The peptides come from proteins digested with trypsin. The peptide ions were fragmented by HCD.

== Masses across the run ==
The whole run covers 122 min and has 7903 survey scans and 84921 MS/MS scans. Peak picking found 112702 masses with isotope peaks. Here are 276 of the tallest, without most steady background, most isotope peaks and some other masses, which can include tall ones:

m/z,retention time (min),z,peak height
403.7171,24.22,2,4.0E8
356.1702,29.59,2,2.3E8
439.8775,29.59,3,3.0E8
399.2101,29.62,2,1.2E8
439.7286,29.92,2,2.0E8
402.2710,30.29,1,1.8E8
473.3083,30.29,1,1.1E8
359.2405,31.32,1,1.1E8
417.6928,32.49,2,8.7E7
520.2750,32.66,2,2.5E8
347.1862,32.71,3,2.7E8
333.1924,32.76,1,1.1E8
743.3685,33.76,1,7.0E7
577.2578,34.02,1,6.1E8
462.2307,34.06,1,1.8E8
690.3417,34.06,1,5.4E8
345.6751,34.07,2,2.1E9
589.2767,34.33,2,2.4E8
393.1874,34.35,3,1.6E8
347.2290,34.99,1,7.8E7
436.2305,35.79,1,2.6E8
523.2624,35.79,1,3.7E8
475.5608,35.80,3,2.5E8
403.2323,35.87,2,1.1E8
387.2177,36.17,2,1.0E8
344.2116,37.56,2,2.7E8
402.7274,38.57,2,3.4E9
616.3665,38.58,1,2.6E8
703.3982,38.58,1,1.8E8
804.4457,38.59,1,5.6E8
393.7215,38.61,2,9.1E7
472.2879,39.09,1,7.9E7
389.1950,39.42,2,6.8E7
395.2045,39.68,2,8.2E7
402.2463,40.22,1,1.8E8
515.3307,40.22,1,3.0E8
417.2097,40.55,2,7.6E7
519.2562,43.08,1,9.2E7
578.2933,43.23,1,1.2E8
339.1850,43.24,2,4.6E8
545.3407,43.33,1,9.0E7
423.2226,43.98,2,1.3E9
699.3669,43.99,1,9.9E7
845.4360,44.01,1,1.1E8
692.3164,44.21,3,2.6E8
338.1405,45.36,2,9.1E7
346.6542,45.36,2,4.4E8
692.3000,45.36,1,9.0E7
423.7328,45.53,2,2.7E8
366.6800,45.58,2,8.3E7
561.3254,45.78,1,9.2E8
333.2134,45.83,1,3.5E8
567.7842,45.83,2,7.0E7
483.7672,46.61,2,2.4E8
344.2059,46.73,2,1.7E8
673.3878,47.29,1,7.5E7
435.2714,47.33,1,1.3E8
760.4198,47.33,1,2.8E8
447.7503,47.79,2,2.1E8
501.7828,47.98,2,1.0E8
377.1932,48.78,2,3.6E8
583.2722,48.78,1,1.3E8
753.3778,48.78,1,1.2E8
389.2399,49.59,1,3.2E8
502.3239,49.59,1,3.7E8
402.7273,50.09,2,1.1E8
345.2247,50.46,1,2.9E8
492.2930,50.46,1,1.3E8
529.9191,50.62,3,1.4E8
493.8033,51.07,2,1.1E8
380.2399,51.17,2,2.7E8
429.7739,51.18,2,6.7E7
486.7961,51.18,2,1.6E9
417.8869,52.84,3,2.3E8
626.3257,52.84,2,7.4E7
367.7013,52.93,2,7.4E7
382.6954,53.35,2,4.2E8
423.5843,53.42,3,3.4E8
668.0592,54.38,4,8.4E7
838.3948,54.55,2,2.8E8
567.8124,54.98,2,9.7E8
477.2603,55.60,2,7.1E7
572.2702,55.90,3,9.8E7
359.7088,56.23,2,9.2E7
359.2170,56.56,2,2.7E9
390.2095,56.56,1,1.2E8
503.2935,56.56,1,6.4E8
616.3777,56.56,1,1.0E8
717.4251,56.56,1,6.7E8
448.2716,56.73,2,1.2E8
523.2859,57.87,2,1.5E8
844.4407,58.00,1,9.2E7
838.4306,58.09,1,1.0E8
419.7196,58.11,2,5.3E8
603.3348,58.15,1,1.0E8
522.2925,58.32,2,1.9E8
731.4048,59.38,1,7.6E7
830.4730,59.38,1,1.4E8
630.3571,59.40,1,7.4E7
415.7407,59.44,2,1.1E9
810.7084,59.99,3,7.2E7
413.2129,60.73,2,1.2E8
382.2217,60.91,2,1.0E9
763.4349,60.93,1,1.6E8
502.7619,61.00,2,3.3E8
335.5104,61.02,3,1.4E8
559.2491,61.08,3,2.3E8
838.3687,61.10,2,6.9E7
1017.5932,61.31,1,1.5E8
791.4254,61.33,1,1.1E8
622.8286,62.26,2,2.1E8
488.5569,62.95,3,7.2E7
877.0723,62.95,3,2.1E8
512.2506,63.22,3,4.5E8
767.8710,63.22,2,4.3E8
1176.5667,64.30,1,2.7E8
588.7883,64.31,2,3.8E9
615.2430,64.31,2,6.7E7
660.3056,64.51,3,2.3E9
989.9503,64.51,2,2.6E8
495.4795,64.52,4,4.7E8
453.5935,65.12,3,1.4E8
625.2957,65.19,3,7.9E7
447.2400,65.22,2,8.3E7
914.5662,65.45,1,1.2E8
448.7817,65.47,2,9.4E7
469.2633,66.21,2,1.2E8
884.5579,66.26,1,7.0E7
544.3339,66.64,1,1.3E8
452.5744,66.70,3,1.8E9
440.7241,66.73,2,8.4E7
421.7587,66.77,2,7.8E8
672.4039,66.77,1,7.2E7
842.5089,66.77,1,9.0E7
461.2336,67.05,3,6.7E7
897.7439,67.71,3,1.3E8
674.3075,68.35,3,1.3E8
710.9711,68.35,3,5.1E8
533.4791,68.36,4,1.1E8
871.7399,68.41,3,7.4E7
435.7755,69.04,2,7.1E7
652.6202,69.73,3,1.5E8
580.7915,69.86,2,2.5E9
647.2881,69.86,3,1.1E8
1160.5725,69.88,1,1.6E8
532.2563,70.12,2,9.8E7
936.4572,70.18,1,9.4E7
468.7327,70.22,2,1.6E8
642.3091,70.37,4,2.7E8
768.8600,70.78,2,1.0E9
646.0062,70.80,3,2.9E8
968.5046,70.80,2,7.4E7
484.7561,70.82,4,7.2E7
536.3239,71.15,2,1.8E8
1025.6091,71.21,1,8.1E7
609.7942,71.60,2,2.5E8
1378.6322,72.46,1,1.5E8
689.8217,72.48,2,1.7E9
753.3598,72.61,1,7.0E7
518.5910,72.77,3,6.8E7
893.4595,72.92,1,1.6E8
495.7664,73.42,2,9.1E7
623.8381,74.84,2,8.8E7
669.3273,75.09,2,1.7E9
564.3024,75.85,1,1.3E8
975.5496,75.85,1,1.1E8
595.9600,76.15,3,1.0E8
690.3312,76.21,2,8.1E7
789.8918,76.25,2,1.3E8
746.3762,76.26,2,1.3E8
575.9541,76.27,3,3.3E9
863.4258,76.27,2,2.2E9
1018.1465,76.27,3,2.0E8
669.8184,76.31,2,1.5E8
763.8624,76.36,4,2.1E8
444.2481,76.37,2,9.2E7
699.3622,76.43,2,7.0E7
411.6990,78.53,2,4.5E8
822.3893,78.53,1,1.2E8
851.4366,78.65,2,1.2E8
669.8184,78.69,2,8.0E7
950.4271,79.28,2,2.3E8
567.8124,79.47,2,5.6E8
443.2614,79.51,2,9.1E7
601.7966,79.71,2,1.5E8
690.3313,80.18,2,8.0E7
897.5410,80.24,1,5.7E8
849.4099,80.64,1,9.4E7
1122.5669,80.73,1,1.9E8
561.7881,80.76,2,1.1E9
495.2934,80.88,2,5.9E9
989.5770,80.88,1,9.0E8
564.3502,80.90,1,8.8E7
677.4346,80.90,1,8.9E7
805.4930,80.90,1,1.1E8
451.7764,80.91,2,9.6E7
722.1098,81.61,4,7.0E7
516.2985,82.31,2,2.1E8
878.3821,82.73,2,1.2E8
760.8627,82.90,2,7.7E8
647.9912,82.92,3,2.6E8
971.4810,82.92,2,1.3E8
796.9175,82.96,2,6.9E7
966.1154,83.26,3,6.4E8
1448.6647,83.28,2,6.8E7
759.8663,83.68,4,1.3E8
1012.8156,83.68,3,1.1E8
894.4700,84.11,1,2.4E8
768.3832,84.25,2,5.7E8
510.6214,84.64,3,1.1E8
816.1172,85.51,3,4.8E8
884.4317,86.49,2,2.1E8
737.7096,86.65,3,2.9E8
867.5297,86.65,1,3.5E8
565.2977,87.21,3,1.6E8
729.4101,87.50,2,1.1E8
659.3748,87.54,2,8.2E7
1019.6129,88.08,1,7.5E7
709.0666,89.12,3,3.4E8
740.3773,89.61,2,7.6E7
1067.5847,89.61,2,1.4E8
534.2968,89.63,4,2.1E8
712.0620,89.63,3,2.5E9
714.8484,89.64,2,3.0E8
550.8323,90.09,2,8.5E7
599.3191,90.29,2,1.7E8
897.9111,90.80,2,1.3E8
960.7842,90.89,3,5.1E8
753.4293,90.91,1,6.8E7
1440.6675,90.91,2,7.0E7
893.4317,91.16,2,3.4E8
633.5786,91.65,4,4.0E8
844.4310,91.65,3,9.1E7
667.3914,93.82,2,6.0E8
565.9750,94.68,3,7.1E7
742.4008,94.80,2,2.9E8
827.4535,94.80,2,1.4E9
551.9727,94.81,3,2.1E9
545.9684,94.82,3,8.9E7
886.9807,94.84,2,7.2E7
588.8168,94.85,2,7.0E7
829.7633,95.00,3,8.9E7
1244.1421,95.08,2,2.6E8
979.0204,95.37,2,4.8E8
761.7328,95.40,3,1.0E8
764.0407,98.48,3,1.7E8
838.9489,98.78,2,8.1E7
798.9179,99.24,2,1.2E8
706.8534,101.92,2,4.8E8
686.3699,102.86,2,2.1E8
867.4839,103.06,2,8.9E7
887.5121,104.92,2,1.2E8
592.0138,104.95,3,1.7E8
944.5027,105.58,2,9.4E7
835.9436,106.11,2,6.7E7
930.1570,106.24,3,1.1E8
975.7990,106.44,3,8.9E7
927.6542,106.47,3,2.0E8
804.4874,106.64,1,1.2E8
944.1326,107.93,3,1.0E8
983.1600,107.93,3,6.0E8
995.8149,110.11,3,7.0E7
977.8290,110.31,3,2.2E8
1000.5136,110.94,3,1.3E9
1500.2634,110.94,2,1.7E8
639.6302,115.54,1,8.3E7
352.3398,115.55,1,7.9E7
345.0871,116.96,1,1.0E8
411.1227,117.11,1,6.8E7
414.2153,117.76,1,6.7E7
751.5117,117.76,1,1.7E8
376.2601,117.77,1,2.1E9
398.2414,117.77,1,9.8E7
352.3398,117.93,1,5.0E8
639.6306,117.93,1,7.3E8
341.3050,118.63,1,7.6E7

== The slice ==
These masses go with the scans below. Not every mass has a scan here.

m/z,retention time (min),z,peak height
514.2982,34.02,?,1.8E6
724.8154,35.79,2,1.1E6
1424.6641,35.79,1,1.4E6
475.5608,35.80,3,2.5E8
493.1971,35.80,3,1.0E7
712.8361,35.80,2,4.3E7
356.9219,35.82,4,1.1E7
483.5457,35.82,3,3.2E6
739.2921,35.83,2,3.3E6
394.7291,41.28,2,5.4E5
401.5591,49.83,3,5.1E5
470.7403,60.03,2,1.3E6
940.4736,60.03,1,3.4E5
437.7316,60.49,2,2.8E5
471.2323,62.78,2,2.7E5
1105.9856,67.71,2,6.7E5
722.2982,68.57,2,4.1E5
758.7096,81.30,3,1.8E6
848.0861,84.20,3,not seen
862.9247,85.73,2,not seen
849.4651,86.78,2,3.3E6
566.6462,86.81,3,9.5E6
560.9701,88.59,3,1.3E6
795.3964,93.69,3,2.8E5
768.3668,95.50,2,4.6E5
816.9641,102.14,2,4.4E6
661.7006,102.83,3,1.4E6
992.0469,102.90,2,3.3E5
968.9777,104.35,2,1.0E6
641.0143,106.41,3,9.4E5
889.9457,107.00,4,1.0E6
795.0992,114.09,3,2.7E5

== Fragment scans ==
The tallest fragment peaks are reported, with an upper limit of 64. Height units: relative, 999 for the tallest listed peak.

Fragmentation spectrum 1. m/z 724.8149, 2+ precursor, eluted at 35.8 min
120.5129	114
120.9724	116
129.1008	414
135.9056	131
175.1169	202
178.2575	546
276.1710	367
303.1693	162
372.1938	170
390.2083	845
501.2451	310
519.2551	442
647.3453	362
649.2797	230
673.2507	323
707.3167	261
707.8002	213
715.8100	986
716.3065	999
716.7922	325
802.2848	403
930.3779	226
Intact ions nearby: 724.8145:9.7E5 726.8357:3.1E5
Putative peptide: FKEEDEKESQR plus an aluminium ion in place of three protons (+23.958 Da), site not determined 90%
Fragment annotation: precursor-NH3²⁺ (716.31) | precursor-H2O²⁺ (715.81) | y_3 (390.21) | y_4 (519.26) | b_6 (802.28) | b_2 (276.17) | y_5 (647.35) | b_5 (673.25) | y_4-H2O (501.25) | b_7 (930.38) | y_1 (175.12) | y_3-H2O (372.19)

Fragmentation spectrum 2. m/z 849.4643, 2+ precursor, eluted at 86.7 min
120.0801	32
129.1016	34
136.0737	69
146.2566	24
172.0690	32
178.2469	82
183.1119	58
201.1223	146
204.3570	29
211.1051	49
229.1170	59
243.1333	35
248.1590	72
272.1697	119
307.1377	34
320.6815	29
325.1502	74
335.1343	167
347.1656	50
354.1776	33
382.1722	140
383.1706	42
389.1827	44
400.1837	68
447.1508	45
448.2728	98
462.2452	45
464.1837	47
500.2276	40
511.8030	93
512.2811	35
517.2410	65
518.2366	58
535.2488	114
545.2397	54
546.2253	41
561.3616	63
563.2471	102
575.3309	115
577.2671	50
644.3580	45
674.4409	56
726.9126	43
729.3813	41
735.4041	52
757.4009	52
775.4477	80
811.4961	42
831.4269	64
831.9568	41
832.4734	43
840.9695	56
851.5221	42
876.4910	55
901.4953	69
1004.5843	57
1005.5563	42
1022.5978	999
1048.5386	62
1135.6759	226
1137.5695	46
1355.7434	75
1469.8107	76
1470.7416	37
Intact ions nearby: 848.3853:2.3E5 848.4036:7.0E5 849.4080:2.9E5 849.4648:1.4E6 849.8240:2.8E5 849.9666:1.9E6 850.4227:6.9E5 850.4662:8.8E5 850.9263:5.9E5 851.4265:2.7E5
Putative peptide: EVNGYIPNHLISLTK 99%
Fragment annotation: y_9 (1022.60) | y_10 (1135.68) | int(NGY) (335.13) | a_2 (201.12) | b_4-H2O (382.17) | int(PNHLI) (575.33) | a_5 (535.25) | b_5 (563.25) | y_4 (448.27) | y_9²⁺ (511.80) | y_13 (1469.81) | y_12 (1355.74) | b_3-H2O (325.15) | y_2 (248.16) | imm. Y (136.07) | b_4 (400.18) | y_5 (561.36) | b_2 (229.12) | y_9-H2O (1004.58) | y_6 (674.44) | b_5-H2O (545.24) | y_13²⁺ (735.40) | b_2-H2O (211.11) | b_10 (1137.57) | int(IPNH) (462.25) | y_7 (811.50) | y_9-NH3 (1005.56) | b_5-NH3 (546.23) | y_1-H2O (129.10) | int(NG) (172.07)

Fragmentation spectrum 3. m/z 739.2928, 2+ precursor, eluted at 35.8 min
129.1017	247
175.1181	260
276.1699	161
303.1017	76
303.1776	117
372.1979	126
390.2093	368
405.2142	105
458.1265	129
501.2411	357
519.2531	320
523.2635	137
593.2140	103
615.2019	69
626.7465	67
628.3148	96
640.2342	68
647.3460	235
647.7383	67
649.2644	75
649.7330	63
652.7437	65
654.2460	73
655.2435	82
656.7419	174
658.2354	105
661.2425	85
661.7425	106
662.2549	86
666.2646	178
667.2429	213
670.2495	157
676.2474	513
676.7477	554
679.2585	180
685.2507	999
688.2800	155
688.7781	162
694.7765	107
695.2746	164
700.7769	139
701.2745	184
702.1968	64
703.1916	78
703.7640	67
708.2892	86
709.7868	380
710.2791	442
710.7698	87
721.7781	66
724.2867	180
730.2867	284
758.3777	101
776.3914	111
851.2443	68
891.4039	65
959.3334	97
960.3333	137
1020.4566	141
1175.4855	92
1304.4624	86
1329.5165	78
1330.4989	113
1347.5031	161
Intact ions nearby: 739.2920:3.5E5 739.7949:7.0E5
Compared with scan 1, the neutral mass is about 28.96 Da heavier. Shared peaks include scan 1's b_2, y_1, y_3, y_4 and y_5. Shifted by that mass: that scan's b_5 to 702.20, b_7 to 959.33.
Putative peptide: FKEEDEKESQR and an iron(III) ion in place of three protons (+52.911 Da), position not fixed by the fragments 90%
Fragment annotation: y_3 (390.21) | y_4-H2O (501.24) | y_4 (519.25) | precursor-H2O²⁺ (730.29) | y_1 (175.12) | y_5 (647.35) | y_10-H2O²⁺ (656.74) | b_2 (276.17) | y_8 (1020.46) | b_3 (458.13) | y_3-H2O (372.20) | y_2 (303.18) | y_10 (1330.50) | y_6 (776.39) | y_6-H2O (758.38) | b_7 (959.33) | y_7 (891.40) | b_5 (702.20)

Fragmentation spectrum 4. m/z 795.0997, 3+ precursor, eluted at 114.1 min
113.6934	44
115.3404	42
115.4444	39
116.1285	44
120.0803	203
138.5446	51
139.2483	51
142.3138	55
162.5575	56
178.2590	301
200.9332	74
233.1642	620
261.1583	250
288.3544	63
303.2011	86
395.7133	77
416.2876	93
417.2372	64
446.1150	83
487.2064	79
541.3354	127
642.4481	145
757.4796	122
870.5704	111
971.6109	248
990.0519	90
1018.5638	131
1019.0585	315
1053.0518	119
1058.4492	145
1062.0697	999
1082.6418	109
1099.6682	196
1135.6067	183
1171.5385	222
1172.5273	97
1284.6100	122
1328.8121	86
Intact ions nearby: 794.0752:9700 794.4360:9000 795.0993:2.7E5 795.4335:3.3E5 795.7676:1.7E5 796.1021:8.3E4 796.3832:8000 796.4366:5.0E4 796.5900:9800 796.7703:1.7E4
Putative peptide: unknown

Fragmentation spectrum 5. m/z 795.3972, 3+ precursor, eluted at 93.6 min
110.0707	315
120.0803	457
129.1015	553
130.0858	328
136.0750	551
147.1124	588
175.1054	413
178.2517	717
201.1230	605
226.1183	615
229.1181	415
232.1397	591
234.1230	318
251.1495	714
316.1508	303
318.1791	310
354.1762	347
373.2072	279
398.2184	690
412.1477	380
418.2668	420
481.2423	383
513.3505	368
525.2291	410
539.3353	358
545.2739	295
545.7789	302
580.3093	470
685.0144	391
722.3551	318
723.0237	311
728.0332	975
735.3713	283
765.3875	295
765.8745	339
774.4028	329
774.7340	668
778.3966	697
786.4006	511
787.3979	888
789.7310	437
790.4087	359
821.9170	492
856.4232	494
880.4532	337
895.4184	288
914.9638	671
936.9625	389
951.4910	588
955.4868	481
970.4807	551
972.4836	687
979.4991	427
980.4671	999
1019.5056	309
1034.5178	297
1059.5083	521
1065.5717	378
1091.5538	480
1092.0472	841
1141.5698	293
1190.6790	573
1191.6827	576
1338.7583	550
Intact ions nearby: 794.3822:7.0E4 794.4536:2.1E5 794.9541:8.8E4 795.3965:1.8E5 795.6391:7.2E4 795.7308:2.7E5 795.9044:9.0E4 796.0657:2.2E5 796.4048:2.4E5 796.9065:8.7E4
Putative peptide: TTPQQWLALDHLSDTSGN[Deamidated]GTLK 85%
Fragment annotation: y_10 (980.47) | y_20³⁺ (728.03) | y_20²⁺ M+1 (1092.05) | y_8 (778.40) | y_17²⁺ (914.96) | y_4-NH3²⁺ (201.12) | y_1 (147.11) | y_1-H2O (129.10) | y_18-NH3²⁺ (970.48) | y_16²⁺ (821.92) | y_20²⁺ (1091.55) | precursor-NH3³⁺ (789.73) | y_4 (418.27) | a_2 (175.11) | int(PQQ) (354.18) | y_1-NH3 (130.09) | imm. H (110.07) | int(LSD) (316.15) | y_19-NH3²⁺ (1034.52) | y_15²⁺ (765.39)

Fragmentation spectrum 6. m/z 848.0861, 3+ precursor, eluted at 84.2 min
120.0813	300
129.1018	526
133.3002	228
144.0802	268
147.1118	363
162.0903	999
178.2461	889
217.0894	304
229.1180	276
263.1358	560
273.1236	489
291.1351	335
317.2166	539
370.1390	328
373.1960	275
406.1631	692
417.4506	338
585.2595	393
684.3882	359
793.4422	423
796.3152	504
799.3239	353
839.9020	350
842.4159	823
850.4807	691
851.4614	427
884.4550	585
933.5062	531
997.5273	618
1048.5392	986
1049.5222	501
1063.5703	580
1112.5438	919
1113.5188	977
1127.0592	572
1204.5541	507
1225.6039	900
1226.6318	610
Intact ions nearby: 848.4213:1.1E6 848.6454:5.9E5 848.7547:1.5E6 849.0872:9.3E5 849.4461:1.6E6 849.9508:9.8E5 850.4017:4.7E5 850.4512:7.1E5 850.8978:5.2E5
Putative peptide: [Acetyl]-FTDAGDKPTTQIIDM[Oxidation]GPHEIGIK 40%
Fragment annotation: a_1 (162.09) | y_10-CH4SO (1048.54) | b_20²⁺ (1113.52) | y_10 (1112.54) | y_11 (1225.60) | precursor-NH3³⁺ (842.42) | b_3 (406.16) | y_8 (850.48) | y_9 (997.53) | a_2 (263.14) | y_3 (317.22) | y_1-H2O (129.10) | b_11 (1204.55) | b_2-H2O (273.12) | y_7 (793.44) | y_1 (147.11) | b_2 (291.14) | imm. F (120.08) | int(ID) (229.12)

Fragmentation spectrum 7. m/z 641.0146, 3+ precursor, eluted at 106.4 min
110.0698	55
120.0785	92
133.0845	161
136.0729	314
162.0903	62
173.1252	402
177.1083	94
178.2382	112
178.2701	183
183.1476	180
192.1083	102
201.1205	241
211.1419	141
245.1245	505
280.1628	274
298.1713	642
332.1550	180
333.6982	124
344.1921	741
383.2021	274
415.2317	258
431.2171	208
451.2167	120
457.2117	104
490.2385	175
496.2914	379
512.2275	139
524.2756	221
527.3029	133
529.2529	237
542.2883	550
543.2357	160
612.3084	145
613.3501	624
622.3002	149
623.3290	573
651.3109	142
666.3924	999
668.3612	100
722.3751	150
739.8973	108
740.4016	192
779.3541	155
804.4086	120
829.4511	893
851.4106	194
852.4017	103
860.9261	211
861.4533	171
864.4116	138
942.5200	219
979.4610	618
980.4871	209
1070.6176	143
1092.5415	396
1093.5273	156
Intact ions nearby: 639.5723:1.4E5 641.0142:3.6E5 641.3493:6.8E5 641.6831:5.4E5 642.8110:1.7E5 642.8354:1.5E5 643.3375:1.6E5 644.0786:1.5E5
Putative peptide: SIIEHAAEQLYGLIHAR 99%
Fragment annotation: y_6 (666.39) | y_7 (829.45) | b_9 (979.46) | a_2 (173.13) | b_10 (1092.54) | y_4 (496.29) | imm. Y (136.07) | y_7²⁺ (415.23) | b_2 (201.12) | b_8 (851.41) | y_13²⁺ M+1 (740.40) | b_9²⁺ (490.24) | b_7 (722.38) | y_6²⁺ (333.70) | y_14²⁺ (804.41) | y_13²⁺ (739.90) | y_3²⁺ (192.11) | imm. H (110.07)

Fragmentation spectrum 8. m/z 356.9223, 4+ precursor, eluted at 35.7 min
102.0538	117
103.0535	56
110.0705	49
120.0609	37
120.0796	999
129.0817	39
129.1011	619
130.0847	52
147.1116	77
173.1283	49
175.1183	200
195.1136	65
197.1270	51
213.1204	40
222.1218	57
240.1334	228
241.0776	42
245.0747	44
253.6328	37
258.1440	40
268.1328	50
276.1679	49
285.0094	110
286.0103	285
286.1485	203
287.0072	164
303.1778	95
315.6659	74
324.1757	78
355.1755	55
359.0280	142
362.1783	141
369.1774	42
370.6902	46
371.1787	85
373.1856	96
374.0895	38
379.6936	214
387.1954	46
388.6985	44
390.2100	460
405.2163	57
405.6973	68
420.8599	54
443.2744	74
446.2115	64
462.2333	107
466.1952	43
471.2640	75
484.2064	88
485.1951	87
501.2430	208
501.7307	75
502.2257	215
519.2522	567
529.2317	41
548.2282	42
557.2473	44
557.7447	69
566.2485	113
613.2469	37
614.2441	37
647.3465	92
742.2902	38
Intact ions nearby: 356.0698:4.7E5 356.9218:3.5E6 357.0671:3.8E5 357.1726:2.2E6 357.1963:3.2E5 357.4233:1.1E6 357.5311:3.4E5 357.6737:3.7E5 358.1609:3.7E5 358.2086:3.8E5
Relative to scan 1, the neutral mass is about 23.96 Da lighter. Recurring here: scan 1's b_2, y_1, y_3, y_4 and y_5.
Putative peptide: FKEEDEKESQR 99%
Fragment annotation: imm. F (120.08) | y_4 (519.25) | y_3 (390.21) | int(KE-H2O) (240.13) | y_4-NH3 (502.23) | y_6-H2O²⁺ (379.69) | y_4-H2O (501.24) | y_2-NH3 (286.15) | y_1 (175.12) | imm. E (102.05) | y_9-H2O²⁺ (566.25) | y_3-NH3 (373.19) | y_2 (303.18) | y_5 (647.35) | y_5²⁺ (324.18) | y_8-H2O²⁺ (501.73) | y_5-NH3²⁺ (315.67) | y_7²⁺ (446.21) | b_3 (405.22) | b_2 (276.17) | int(ED) (245.07) | y_6²⁺ (388.70) | int(KE) (258.14)

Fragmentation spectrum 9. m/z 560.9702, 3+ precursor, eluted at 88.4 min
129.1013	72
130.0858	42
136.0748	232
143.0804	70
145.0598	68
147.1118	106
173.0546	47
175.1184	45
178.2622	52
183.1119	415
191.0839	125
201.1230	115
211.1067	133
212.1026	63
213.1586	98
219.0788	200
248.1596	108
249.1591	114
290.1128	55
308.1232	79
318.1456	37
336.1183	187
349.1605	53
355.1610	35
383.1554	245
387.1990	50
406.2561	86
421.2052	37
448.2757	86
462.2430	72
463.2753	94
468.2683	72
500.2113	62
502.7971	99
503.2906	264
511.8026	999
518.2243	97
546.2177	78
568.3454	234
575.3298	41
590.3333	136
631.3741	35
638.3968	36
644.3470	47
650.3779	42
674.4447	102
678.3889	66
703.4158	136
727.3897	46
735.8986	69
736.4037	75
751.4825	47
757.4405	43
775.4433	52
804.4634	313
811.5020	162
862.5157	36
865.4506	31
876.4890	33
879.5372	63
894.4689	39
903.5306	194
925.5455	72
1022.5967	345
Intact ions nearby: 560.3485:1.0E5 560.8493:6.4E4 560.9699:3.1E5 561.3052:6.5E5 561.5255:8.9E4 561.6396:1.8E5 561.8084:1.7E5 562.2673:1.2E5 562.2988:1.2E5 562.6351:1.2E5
Compared with scan 2, this peptide measures about 17.03 Da lighter. The peaks in common include scan 2's y_2, y_4, y_6, y_7, y_9 and y_9²⁺. Shifted by that mass: that scan's b_4 to 383.16, b_5 to 546.22.
Putative peptide: EVN[Ammonia-loss]GYIPNHLISLTK 75%
Fragment annotation: y_9²⁺ (511.80) | y_9 (1022.60) | y_9-NH3²⁺ (503.29) | b_4 (383.16) | y_10²⁺ (568.35) | imm. Y (136.07) | y_7 (811.50) | b_2-H2O (211.11) | a_2 (201.12) | y_2 (248.16) | y_1 (147.11) | y_6 (674.44) | y_9-H2O²⁺ (502.80) | a_5 (518.22) | y_8²⁺ (463.28) | y_4 (448.28) | y_7²⁺ (406.26) | b_3-H2O (308.12) | b_5 (546.22) | y_1-H2O (129.10) | int(IPNH) (462.24) | y_8 (925.55) | y_12²⁺ (678.39) | int(PN) (212.10) | int(PNH) (349.16) | y_1-NH3 (130.09) | int(PNHLI) (575.33) | a_4 (355.16)

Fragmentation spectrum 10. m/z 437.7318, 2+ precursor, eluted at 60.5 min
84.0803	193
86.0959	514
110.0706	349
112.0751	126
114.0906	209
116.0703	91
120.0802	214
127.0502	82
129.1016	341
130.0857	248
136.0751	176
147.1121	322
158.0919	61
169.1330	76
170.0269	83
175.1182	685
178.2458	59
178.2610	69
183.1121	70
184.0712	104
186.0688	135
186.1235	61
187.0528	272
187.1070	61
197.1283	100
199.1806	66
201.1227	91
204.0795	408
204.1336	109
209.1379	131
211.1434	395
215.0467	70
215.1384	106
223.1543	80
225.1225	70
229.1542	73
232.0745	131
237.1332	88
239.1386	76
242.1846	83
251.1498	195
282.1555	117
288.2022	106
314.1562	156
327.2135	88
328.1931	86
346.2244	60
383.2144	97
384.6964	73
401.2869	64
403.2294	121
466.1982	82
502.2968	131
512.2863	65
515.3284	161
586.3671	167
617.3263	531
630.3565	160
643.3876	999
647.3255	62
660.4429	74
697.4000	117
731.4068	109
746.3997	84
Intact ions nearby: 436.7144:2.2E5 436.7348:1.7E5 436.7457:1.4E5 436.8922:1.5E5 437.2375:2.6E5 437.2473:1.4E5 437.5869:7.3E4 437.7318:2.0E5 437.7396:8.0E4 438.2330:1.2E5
Putative peptide: GC[+71.0371]GANILR 90%
Fragment annotation: y_6 (643.39) | y_1 (175.12) | imm. L/I (86.10) | a_2 (204.08) | y_5 (586.37) | y_4 (515.33) | b_2 (232.07) | y_2 (288.20) | y_3 (401.29) | y_1-NH3 (158.09)

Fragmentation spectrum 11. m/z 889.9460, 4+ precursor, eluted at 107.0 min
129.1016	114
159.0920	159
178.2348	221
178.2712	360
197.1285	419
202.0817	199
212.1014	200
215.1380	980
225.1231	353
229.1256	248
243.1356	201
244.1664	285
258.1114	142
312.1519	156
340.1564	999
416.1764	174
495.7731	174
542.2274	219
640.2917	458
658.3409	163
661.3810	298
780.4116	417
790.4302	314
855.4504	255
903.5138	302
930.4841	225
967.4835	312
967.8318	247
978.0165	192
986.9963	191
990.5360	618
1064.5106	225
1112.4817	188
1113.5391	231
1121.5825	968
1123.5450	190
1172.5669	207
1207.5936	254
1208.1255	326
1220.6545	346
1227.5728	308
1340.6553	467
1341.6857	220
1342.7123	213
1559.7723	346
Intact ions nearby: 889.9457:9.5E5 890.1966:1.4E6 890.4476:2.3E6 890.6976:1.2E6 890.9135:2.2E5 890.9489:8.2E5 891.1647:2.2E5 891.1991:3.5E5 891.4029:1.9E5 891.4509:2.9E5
Putative peptide: ELDSNVLDAWAQIEHLYPNQVMSLETSTKPK 90%
Fragment annotation: b_3-H2O (340.16) | a_2 (215.14) | y_10 (1121.58) | y_9 (990.54) | b_6-H2O (640.29) | y_14²⁺ (780.41) | b_2-H2O (225.12) | y_11 (1220.65) | y_7 (790.43) | y_8 (903.51) | y_6 (661.38) | y_2 (244.17) | b_2 (243.14) | int(PN) (212.10) | int(SN) (202.08) | y_17-H2O²⁺ (978.02) | y_17²⁺ (987.00) | int(DSNV) (416.18) | y_9²⁺ (495.77) | y_17³⁺ (658.34) | imm. W (159.09) | y_1-H2O (129.10)

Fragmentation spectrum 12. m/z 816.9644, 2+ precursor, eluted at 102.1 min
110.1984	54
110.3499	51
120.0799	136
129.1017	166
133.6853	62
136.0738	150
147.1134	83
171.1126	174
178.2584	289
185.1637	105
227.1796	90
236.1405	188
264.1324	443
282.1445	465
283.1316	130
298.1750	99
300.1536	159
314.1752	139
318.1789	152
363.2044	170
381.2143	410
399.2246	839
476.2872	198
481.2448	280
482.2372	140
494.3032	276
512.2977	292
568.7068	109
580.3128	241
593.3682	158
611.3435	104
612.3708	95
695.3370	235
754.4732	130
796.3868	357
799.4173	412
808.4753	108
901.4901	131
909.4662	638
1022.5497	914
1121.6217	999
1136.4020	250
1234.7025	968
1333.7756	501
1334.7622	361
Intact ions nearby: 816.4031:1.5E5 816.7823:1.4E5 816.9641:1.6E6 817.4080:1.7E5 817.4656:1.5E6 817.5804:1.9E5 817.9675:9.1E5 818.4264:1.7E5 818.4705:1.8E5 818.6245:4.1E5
Putative peptide: EK[Acetyl]VIVILTDVYGNK 80% / [Acetyl]-EKVIVILTDVYGNK 10%
Fragment annotation for the first candidate: y_10 (1121.62) | y_11 (1234.70) | y_9 (1022.55) | b_3 (399.22) | y_8 (909.47) | y_12 (1333.78) | b_2-H2O (282.14) | b_3-H2O (381.21) | y_7 (796.39) | b_4 (512.30) | y_4 (481.24) | b_4-H2O (494.30) | y_5 (580.31) | y_6 (695.34) | y_1-H2O (129.10) | b_2 (300.15) | b_5-H2O (593.37) | y_3 (318.18) | imm. Y (136.07) | b_2-NH3 (283.13) | y_1 (147.11)

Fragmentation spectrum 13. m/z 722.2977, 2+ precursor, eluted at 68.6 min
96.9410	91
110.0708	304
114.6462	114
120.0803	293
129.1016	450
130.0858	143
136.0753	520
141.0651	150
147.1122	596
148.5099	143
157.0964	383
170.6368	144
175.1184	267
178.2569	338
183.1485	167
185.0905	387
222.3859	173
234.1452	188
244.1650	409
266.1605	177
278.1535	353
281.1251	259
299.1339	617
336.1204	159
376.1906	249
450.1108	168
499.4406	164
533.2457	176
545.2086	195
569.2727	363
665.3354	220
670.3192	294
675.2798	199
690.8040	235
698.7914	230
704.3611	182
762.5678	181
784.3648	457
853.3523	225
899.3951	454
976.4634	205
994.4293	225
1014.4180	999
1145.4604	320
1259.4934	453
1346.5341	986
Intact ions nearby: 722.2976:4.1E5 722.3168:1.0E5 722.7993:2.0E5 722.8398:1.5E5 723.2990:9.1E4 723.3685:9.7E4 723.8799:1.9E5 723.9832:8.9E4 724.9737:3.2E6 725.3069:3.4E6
Putative peptide: PSNMDDNTSGFMK 99%
Fragment annotation: y_9 (1014.42) | y_12 (1346.53) | b_3 (299.13) | y_1 (147.11) | y_7 (784.36) | y_8 (899.40) | y_11 (1259.49) | y_1-H2O (129.10) | b_2 (185.09) | a_2 (157.10) | y_5 (569.27) | y_2 (278.15) | y_10 (1145.46) | y_6 (670.32) | imm. F (120.08) | b_3-H2O (281.13) | b_5 (545.21) | y_1-NH3 (130.09)

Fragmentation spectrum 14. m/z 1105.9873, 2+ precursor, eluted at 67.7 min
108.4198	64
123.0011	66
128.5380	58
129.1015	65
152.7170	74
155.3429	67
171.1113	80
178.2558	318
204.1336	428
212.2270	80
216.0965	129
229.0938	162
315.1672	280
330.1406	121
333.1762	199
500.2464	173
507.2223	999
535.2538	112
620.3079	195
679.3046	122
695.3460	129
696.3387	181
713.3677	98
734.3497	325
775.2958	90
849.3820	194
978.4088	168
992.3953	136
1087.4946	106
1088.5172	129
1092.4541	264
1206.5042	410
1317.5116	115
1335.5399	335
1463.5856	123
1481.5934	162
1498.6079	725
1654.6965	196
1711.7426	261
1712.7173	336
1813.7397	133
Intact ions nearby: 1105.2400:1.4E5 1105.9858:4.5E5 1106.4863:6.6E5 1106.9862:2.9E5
Putative peptide: GLNNTGGVYENNEDNIC[+71.0371]EGK 90%
Fragment annotation: y_4 (507.22) | y_12 (1498.61) | y_2 (204.13) | y_10 (1206.50) | y_11 (1335.54) | y_6 (734.35) | y_3-H2O (315.17) | y_9 (1092.45) | y_15 (1711.74) | y_3 (333.18) | y_14 (1654.70) | y_5 (620.31) | y_7 (849.38) | b_8-NH3 (696.34) | b_5 (500.25) | y_8 (978.41) | y_12-NH3 (1481.59) | int(NN) (229.09) | b_8-H2O (695.35) | int(NT) (216.10) | int(NNT) (330.14) | b_8 (713.37) | b_2 (171.11) | y_1-H2O (129.10)

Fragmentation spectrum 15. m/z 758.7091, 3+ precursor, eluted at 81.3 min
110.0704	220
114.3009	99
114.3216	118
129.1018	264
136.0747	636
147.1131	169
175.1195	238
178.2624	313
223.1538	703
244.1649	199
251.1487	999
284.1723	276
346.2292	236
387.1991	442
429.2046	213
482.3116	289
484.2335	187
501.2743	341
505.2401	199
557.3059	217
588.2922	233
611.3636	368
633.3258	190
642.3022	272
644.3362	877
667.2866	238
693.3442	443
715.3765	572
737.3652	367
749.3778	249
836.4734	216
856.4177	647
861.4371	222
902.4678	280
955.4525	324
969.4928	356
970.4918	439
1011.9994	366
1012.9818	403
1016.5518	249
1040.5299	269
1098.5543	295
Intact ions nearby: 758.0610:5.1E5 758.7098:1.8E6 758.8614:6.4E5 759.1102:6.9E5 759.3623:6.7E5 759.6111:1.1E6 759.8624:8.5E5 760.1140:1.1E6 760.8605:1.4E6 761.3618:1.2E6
Putative peptide: HLIAEEYLEAENLDKNM[Oxidation]PK at M+1 99%
Fragment annotation: b_2 (251.15) | a_2 (223.15) | b_7 (856.42) | imm. Y (136.07) | b_6 (693.34) | b_8 M+1 (970.49) | y_17²⁺ (1012.00) | b_8 (969.49) | y_16²⁺ (955.45) | b_9 (1098.55) | y_9-CH4SO (1040.53) | y_1-H2O (129.10) | b_3-H2O (346.23) | y_10²⁺ (588.29) | y_7 (861.44) | imm. H (110.07) | y_2 (244.16) | y_4 (505.24) | y_1 (147.11)

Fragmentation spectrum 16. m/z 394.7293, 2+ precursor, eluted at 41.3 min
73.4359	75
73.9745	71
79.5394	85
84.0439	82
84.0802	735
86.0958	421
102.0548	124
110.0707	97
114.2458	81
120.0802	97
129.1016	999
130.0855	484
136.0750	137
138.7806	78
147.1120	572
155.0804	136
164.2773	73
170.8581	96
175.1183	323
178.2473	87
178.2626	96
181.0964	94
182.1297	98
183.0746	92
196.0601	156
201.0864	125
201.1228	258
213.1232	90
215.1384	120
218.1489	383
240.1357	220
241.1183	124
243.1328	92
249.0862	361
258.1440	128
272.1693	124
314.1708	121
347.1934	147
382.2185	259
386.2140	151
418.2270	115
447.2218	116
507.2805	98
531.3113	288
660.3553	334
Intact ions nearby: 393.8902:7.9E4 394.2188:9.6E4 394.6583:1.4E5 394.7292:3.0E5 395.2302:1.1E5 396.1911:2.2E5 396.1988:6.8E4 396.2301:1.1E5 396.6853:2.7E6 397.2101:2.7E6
Putative peptide: KEIAEAK 98%
Fragment annotation: y_1-H2O (129.10) | imm. K-NH3 (84.08) | y_1 (147.11) | y_1-NH3 (130.09) | imm. L/I (86.10) | y_2 (218.15) | y_6 (660.36) | y_5 (531.31) | y_2-NH3 (201.12) | b_2-H2O (240.14) | precursor-NH3²⁺ (386.21) | y_3 (347.19) | b_2 (258.14) | int(AE) (201.09) | imm. E (102.05) | b_2-NH3 (241.12) | int(EIA) (314.17) | int(EI-CO) (215.14) | y_4 (418.23) | int(AE-H2O) (183.07) | int(EI) (243.13) | b_4-NH3²⁺ (213.12) | imm. E-H2O (84.04)

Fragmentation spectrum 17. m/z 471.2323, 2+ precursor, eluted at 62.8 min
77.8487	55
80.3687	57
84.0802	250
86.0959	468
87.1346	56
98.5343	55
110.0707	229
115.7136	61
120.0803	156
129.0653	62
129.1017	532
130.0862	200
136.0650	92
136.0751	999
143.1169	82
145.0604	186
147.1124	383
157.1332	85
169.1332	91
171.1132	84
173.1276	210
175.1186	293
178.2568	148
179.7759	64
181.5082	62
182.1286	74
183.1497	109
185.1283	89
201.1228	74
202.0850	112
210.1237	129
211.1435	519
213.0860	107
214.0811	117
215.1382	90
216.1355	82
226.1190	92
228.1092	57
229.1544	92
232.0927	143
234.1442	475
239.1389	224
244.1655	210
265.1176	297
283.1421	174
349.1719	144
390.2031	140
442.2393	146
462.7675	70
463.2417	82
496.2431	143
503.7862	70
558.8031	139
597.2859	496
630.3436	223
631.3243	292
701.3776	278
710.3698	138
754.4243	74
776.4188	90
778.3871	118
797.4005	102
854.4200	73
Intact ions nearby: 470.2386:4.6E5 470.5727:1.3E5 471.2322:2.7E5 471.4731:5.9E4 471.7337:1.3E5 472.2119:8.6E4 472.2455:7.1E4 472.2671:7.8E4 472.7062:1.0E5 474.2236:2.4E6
Putative peptide: SGSLTFN[Deamidated]SK 99%
Fragment annotation: y_1-H2O (129.10) | y_5 (597.29) | y_2 (234.14) | imm. L/I (86.10) | y_1 (147.11) | imm. K-NH3 (84.08) | y_1-NH3 (130.09) | b_2 (145.06) | imm. F (120.08) | y_3 (349.17) | y_4 (496.24) | b_3 (232.09) | y_7-H2O²⁺ (390.20) | y_6 (710.37) | b_3-H2O (214.08) | y_7 (797.40) | y_2-H2O (216.14) | y_8 (854.42)

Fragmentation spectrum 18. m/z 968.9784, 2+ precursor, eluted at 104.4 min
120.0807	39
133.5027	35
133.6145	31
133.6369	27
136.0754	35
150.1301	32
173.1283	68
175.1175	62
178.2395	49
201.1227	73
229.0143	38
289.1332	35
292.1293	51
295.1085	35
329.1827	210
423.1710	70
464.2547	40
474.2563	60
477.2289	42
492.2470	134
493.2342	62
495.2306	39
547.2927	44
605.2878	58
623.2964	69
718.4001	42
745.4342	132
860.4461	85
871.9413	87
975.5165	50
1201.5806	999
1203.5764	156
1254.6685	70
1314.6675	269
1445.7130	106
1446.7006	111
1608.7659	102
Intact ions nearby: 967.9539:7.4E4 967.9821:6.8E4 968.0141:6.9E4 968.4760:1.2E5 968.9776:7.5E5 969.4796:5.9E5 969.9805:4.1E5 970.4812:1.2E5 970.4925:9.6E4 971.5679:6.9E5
Putative peptide: SIQYMLPEDDSAIIWR 99%
Fragment annotation: y_10 (1201.58) | y_11 (1314.67) | b_3 (329.18) | b_4 (492.25) | y_6 (745.43) | y_12 (1445.71) | y_13 (1608.77) | y_7 (860.45) | b_2 (201.12) | int(QYM) (423.17) | b_5 (623.30) | a_2 (173.13) | y_1 (175.12) | int(QY) (292.13) | int(YM) (295.11) | imm. Y (136.08)

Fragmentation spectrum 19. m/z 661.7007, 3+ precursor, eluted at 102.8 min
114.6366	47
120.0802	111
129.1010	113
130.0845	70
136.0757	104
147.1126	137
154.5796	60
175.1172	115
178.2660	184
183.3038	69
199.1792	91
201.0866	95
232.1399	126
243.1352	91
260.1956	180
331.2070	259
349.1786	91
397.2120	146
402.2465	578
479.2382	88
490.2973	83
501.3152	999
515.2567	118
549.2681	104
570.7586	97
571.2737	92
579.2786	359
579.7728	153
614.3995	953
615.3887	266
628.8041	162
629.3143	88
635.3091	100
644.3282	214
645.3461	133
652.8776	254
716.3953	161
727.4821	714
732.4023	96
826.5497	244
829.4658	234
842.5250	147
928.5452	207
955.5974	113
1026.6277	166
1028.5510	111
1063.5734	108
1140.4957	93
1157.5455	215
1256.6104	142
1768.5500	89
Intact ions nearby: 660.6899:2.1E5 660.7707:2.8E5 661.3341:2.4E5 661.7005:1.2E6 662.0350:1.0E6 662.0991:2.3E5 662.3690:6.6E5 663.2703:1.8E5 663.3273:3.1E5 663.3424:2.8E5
Putative peptide: TNKQENLEAEVLLVAVGR 99%
Fragment annotation: y_5 (501.32) | y_6 (614.40) | y_7 (727.48) | y_4 (402.25) | b_10²⁺ (579.28) | y_3 (331.21) | y_8 (826.55) | b_10 (1157.55) | y_10 (1026.63) | b_11²⁺ (628.80) | b_11 (1256.61) | y_2 (232.14) | y_1 (175.12) | y_9 (955.60) | b_10-NH3²⁺ (570.76) | int(EA) (201.09) | int(LE) (243.14) | b_8²⁺ (479.24)

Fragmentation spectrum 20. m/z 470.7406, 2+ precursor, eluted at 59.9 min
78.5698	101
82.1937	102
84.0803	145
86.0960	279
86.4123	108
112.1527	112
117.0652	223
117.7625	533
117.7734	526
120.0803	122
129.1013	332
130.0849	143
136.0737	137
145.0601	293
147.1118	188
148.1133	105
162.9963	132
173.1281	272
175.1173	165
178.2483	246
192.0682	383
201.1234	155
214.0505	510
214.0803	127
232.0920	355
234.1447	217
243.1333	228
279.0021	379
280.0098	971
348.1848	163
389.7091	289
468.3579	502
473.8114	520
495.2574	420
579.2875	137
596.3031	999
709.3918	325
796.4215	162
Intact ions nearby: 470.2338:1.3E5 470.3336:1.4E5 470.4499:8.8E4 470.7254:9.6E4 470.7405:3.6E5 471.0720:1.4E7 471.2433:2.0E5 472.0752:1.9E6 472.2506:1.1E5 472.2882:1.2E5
Against scan 17, this peptide measures about 0.98 Da lighter. Recurring here: that scan's b_2, b_3, y_1 and y_2. Shifted by that mass: that scan's y_3 to 348.18, y_4 to 495.26, y_5 to 596.30, y_6 to 709.39, y_7 to 796.42.
Putative peptide: SGSLTFNSK 99%
Fragment annotation: y_5 (596.30) | y_4 (495.26) | b_3 (232.09) | y_1-H2O (129.10) | y_6 (709.39) | b_2 (145.06) | y_7-H2O²⁺ (389.71) | imm. L/I (86.10) | a_2 (117.07) | y_2 (234.14) | y_1 (147.11) | y_3 (348.18) | y_7 (796.42) | imm. K-NH3 (84.08) | y_1-NH3 (130.08) | y_5-NH3 (579.29) | b_3-H2O (214.08) | imm. F (120.08)

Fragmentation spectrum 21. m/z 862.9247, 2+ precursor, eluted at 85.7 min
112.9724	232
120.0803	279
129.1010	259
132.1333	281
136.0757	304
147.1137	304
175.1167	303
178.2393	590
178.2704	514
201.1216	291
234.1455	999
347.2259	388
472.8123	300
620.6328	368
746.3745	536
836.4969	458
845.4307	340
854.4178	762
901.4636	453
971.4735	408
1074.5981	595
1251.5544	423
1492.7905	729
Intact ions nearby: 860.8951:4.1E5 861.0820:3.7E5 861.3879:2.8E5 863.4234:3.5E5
Putative peptide: unidentified

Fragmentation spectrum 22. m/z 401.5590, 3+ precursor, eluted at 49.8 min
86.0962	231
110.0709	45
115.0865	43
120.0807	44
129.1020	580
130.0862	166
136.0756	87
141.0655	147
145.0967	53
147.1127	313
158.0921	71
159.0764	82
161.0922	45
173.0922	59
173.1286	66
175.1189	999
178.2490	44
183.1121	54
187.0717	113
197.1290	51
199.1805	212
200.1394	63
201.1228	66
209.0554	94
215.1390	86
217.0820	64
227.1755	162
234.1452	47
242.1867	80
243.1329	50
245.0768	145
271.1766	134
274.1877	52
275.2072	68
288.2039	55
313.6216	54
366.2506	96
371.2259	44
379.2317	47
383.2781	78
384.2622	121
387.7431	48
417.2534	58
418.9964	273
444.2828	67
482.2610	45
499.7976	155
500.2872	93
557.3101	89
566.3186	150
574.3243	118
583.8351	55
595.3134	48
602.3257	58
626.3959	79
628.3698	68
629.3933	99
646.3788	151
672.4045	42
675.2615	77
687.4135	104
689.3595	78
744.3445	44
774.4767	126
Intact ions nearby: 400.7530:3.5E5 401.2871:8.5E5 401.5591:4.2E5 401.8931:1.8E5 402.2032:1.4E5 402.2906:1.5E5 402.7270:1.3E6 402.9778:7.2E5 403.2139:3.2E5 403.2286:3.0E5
Putative peptide: ADELKEELKK 99%
Fragment annotation: y_1-H2O (129.10) | y_1 (147.11) | imm. L/I (86.10) | y_1-NH3 (130.09) | y_8-H2O²⁺ (499.80) | y_5 (646.38) | y_9²⁺ (566.32) | y_6 (774.48) | b_2 (187.07) | y_8-NH3²⁺ (500.29) | y_9-H2O²⁺ (557.31) | a_2 (159.08) | y_2 (275.21) | y_5-H2O (628.37) | y_7²⁺ (444.28) | y_6²⁺ (387.74) | y_6-NH3²⁺ (379.23)

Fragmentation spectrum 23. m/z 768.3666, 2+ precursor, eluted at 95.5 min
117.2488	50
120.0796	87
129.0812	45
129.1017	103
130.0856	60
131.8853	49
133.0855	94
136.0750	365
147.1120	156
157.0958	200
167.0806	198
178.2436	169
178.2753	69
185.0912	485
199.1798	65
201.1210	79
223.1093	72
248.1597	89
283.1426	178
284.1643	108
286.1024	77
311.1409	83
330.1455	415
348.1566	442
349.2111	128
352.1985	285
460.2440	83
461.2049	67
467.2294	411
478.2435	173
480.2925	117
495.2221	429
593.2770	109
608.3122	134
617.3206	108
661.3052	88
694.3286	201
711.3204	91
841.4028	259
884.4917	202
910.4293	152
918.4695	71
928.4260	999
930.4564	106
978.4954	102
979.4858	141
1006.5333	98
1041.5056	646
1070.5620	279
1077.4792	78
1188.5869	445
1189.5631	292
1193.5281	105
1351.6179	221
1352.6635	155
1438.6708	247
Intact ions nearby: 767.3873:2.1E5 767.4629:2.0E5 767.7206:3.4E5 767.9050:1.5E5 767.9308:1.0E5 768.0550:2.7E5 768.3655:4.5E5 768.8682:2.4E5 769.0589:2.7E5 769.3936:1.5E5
Putative peptide: PSYFISFTDETTK 99%
Fragment annotation: y_8 (928.43) | y_9 (1041.51) | b_2 (185.09) | y_10 (1188.59) | b_3 (348.16) | b_4 (495.22) | b_3-H2O (330.15) | a_4 (467.23) | imm. Y (136.08) | y_7 (841.40) | y_12 (1438.67) | y_11 (1351.62) | y_6 (694.33) | a_2 (157.10) | b_2-H2O (167.08) | int(YF-CO) (283.14) | y_4 (478.24) | y_1 (147.11) | y_8-H2O (910.43) | b_5 (608.31) | y_3 (349.21) | y_5 (593.28) | y_1-H2O (129.10) | y_12-NH3²⁺ (711.32) | y_2 (248.16) | imm. F (120.08) | int(YF) (311.14) | y_4-H2O (460.24) | int(IS) (201.12) | y_1-NH3 (130.09)

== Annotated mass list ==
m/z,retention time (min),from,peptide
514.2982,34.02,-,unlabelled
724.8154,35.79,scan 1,"FKEEDEKESQR, carrying an aluminium ion in place of three protons (+23.958 Da) at an undetermined site"
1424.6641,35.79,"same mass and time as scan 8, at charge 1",FKEEDEKESQR
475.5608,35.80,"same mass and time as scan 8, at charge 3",FKEEDEKESQR
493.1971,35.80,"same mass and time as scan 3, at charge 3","FKEEDEKESQR and an iron(III) ion in place of three protons (+52.911 Da), position not fixed by the fragments"
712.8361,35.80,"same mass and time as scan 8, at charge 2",FKEEDEKESQR
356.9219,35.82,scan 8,FKEEDEKESQR
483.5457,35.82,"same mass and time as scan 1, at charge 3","FKEEDEKESQR, carrying an aluminium ion in place of three protons (+23.958 Da) at an undetermined site"
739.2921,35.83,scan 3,FKEEDEKESQR + an iron(III) ion in place of three protons (+52.911 Da) (site open)
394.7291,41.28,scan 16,KEIAEAK
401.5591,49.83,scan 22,ADELKEELKK
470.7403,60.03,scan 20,SGSLTFNSK
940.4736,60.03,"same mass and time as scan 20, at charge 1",SGSLTFNSK
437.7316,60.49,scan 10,GC[+71.0371]GANILR
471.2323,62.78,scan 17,SGSLTFN[Deamidated]SK
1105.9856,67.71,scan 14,GLNNTGGVYENNEDNIC[+71.0371]EGK
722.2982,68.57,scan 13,PSNMDDNTSGFMK
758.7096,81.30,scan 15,HLIAEEYLEAENLDKNM[Oxidation]PK at M+1
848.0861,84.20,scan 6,[Acetyl]-FTDAGDKPTTQIIDM[Oxidation]GPHEIGIK (only a guess)
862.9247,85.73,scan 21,unlabelled
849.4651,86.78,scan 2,EVNGYIPNHLISLTK
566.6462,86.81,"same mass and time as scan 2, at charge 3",EVNGYIPNHLISLTK
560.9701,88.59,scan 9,EVN[Ammonia-loss]GYIPNHLISLTK (uncertain)
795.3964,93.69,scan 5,TTPQQWLALDHLSDTSGN[Deamidated]GTLK
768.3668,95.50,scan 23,PSYFISFTDETTK
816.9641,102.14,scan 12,EK[Acetyl]VIVILTDVYGNK (site uncertain)
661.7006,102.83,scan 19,TNKQENLEAEVLLVAVGR
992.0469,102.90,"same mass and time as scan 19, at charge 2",TNKQENLEAEVLLVAVGR
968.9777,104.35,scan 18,SIQYMLPEDDSAIIWR
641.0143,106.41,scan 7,SIIEHAAEQLYGLIHAR
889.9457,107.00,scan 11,ELDSNVLDAWAQIEHLYPNQVMSLETSTKPK
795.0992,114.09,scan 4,unlabelled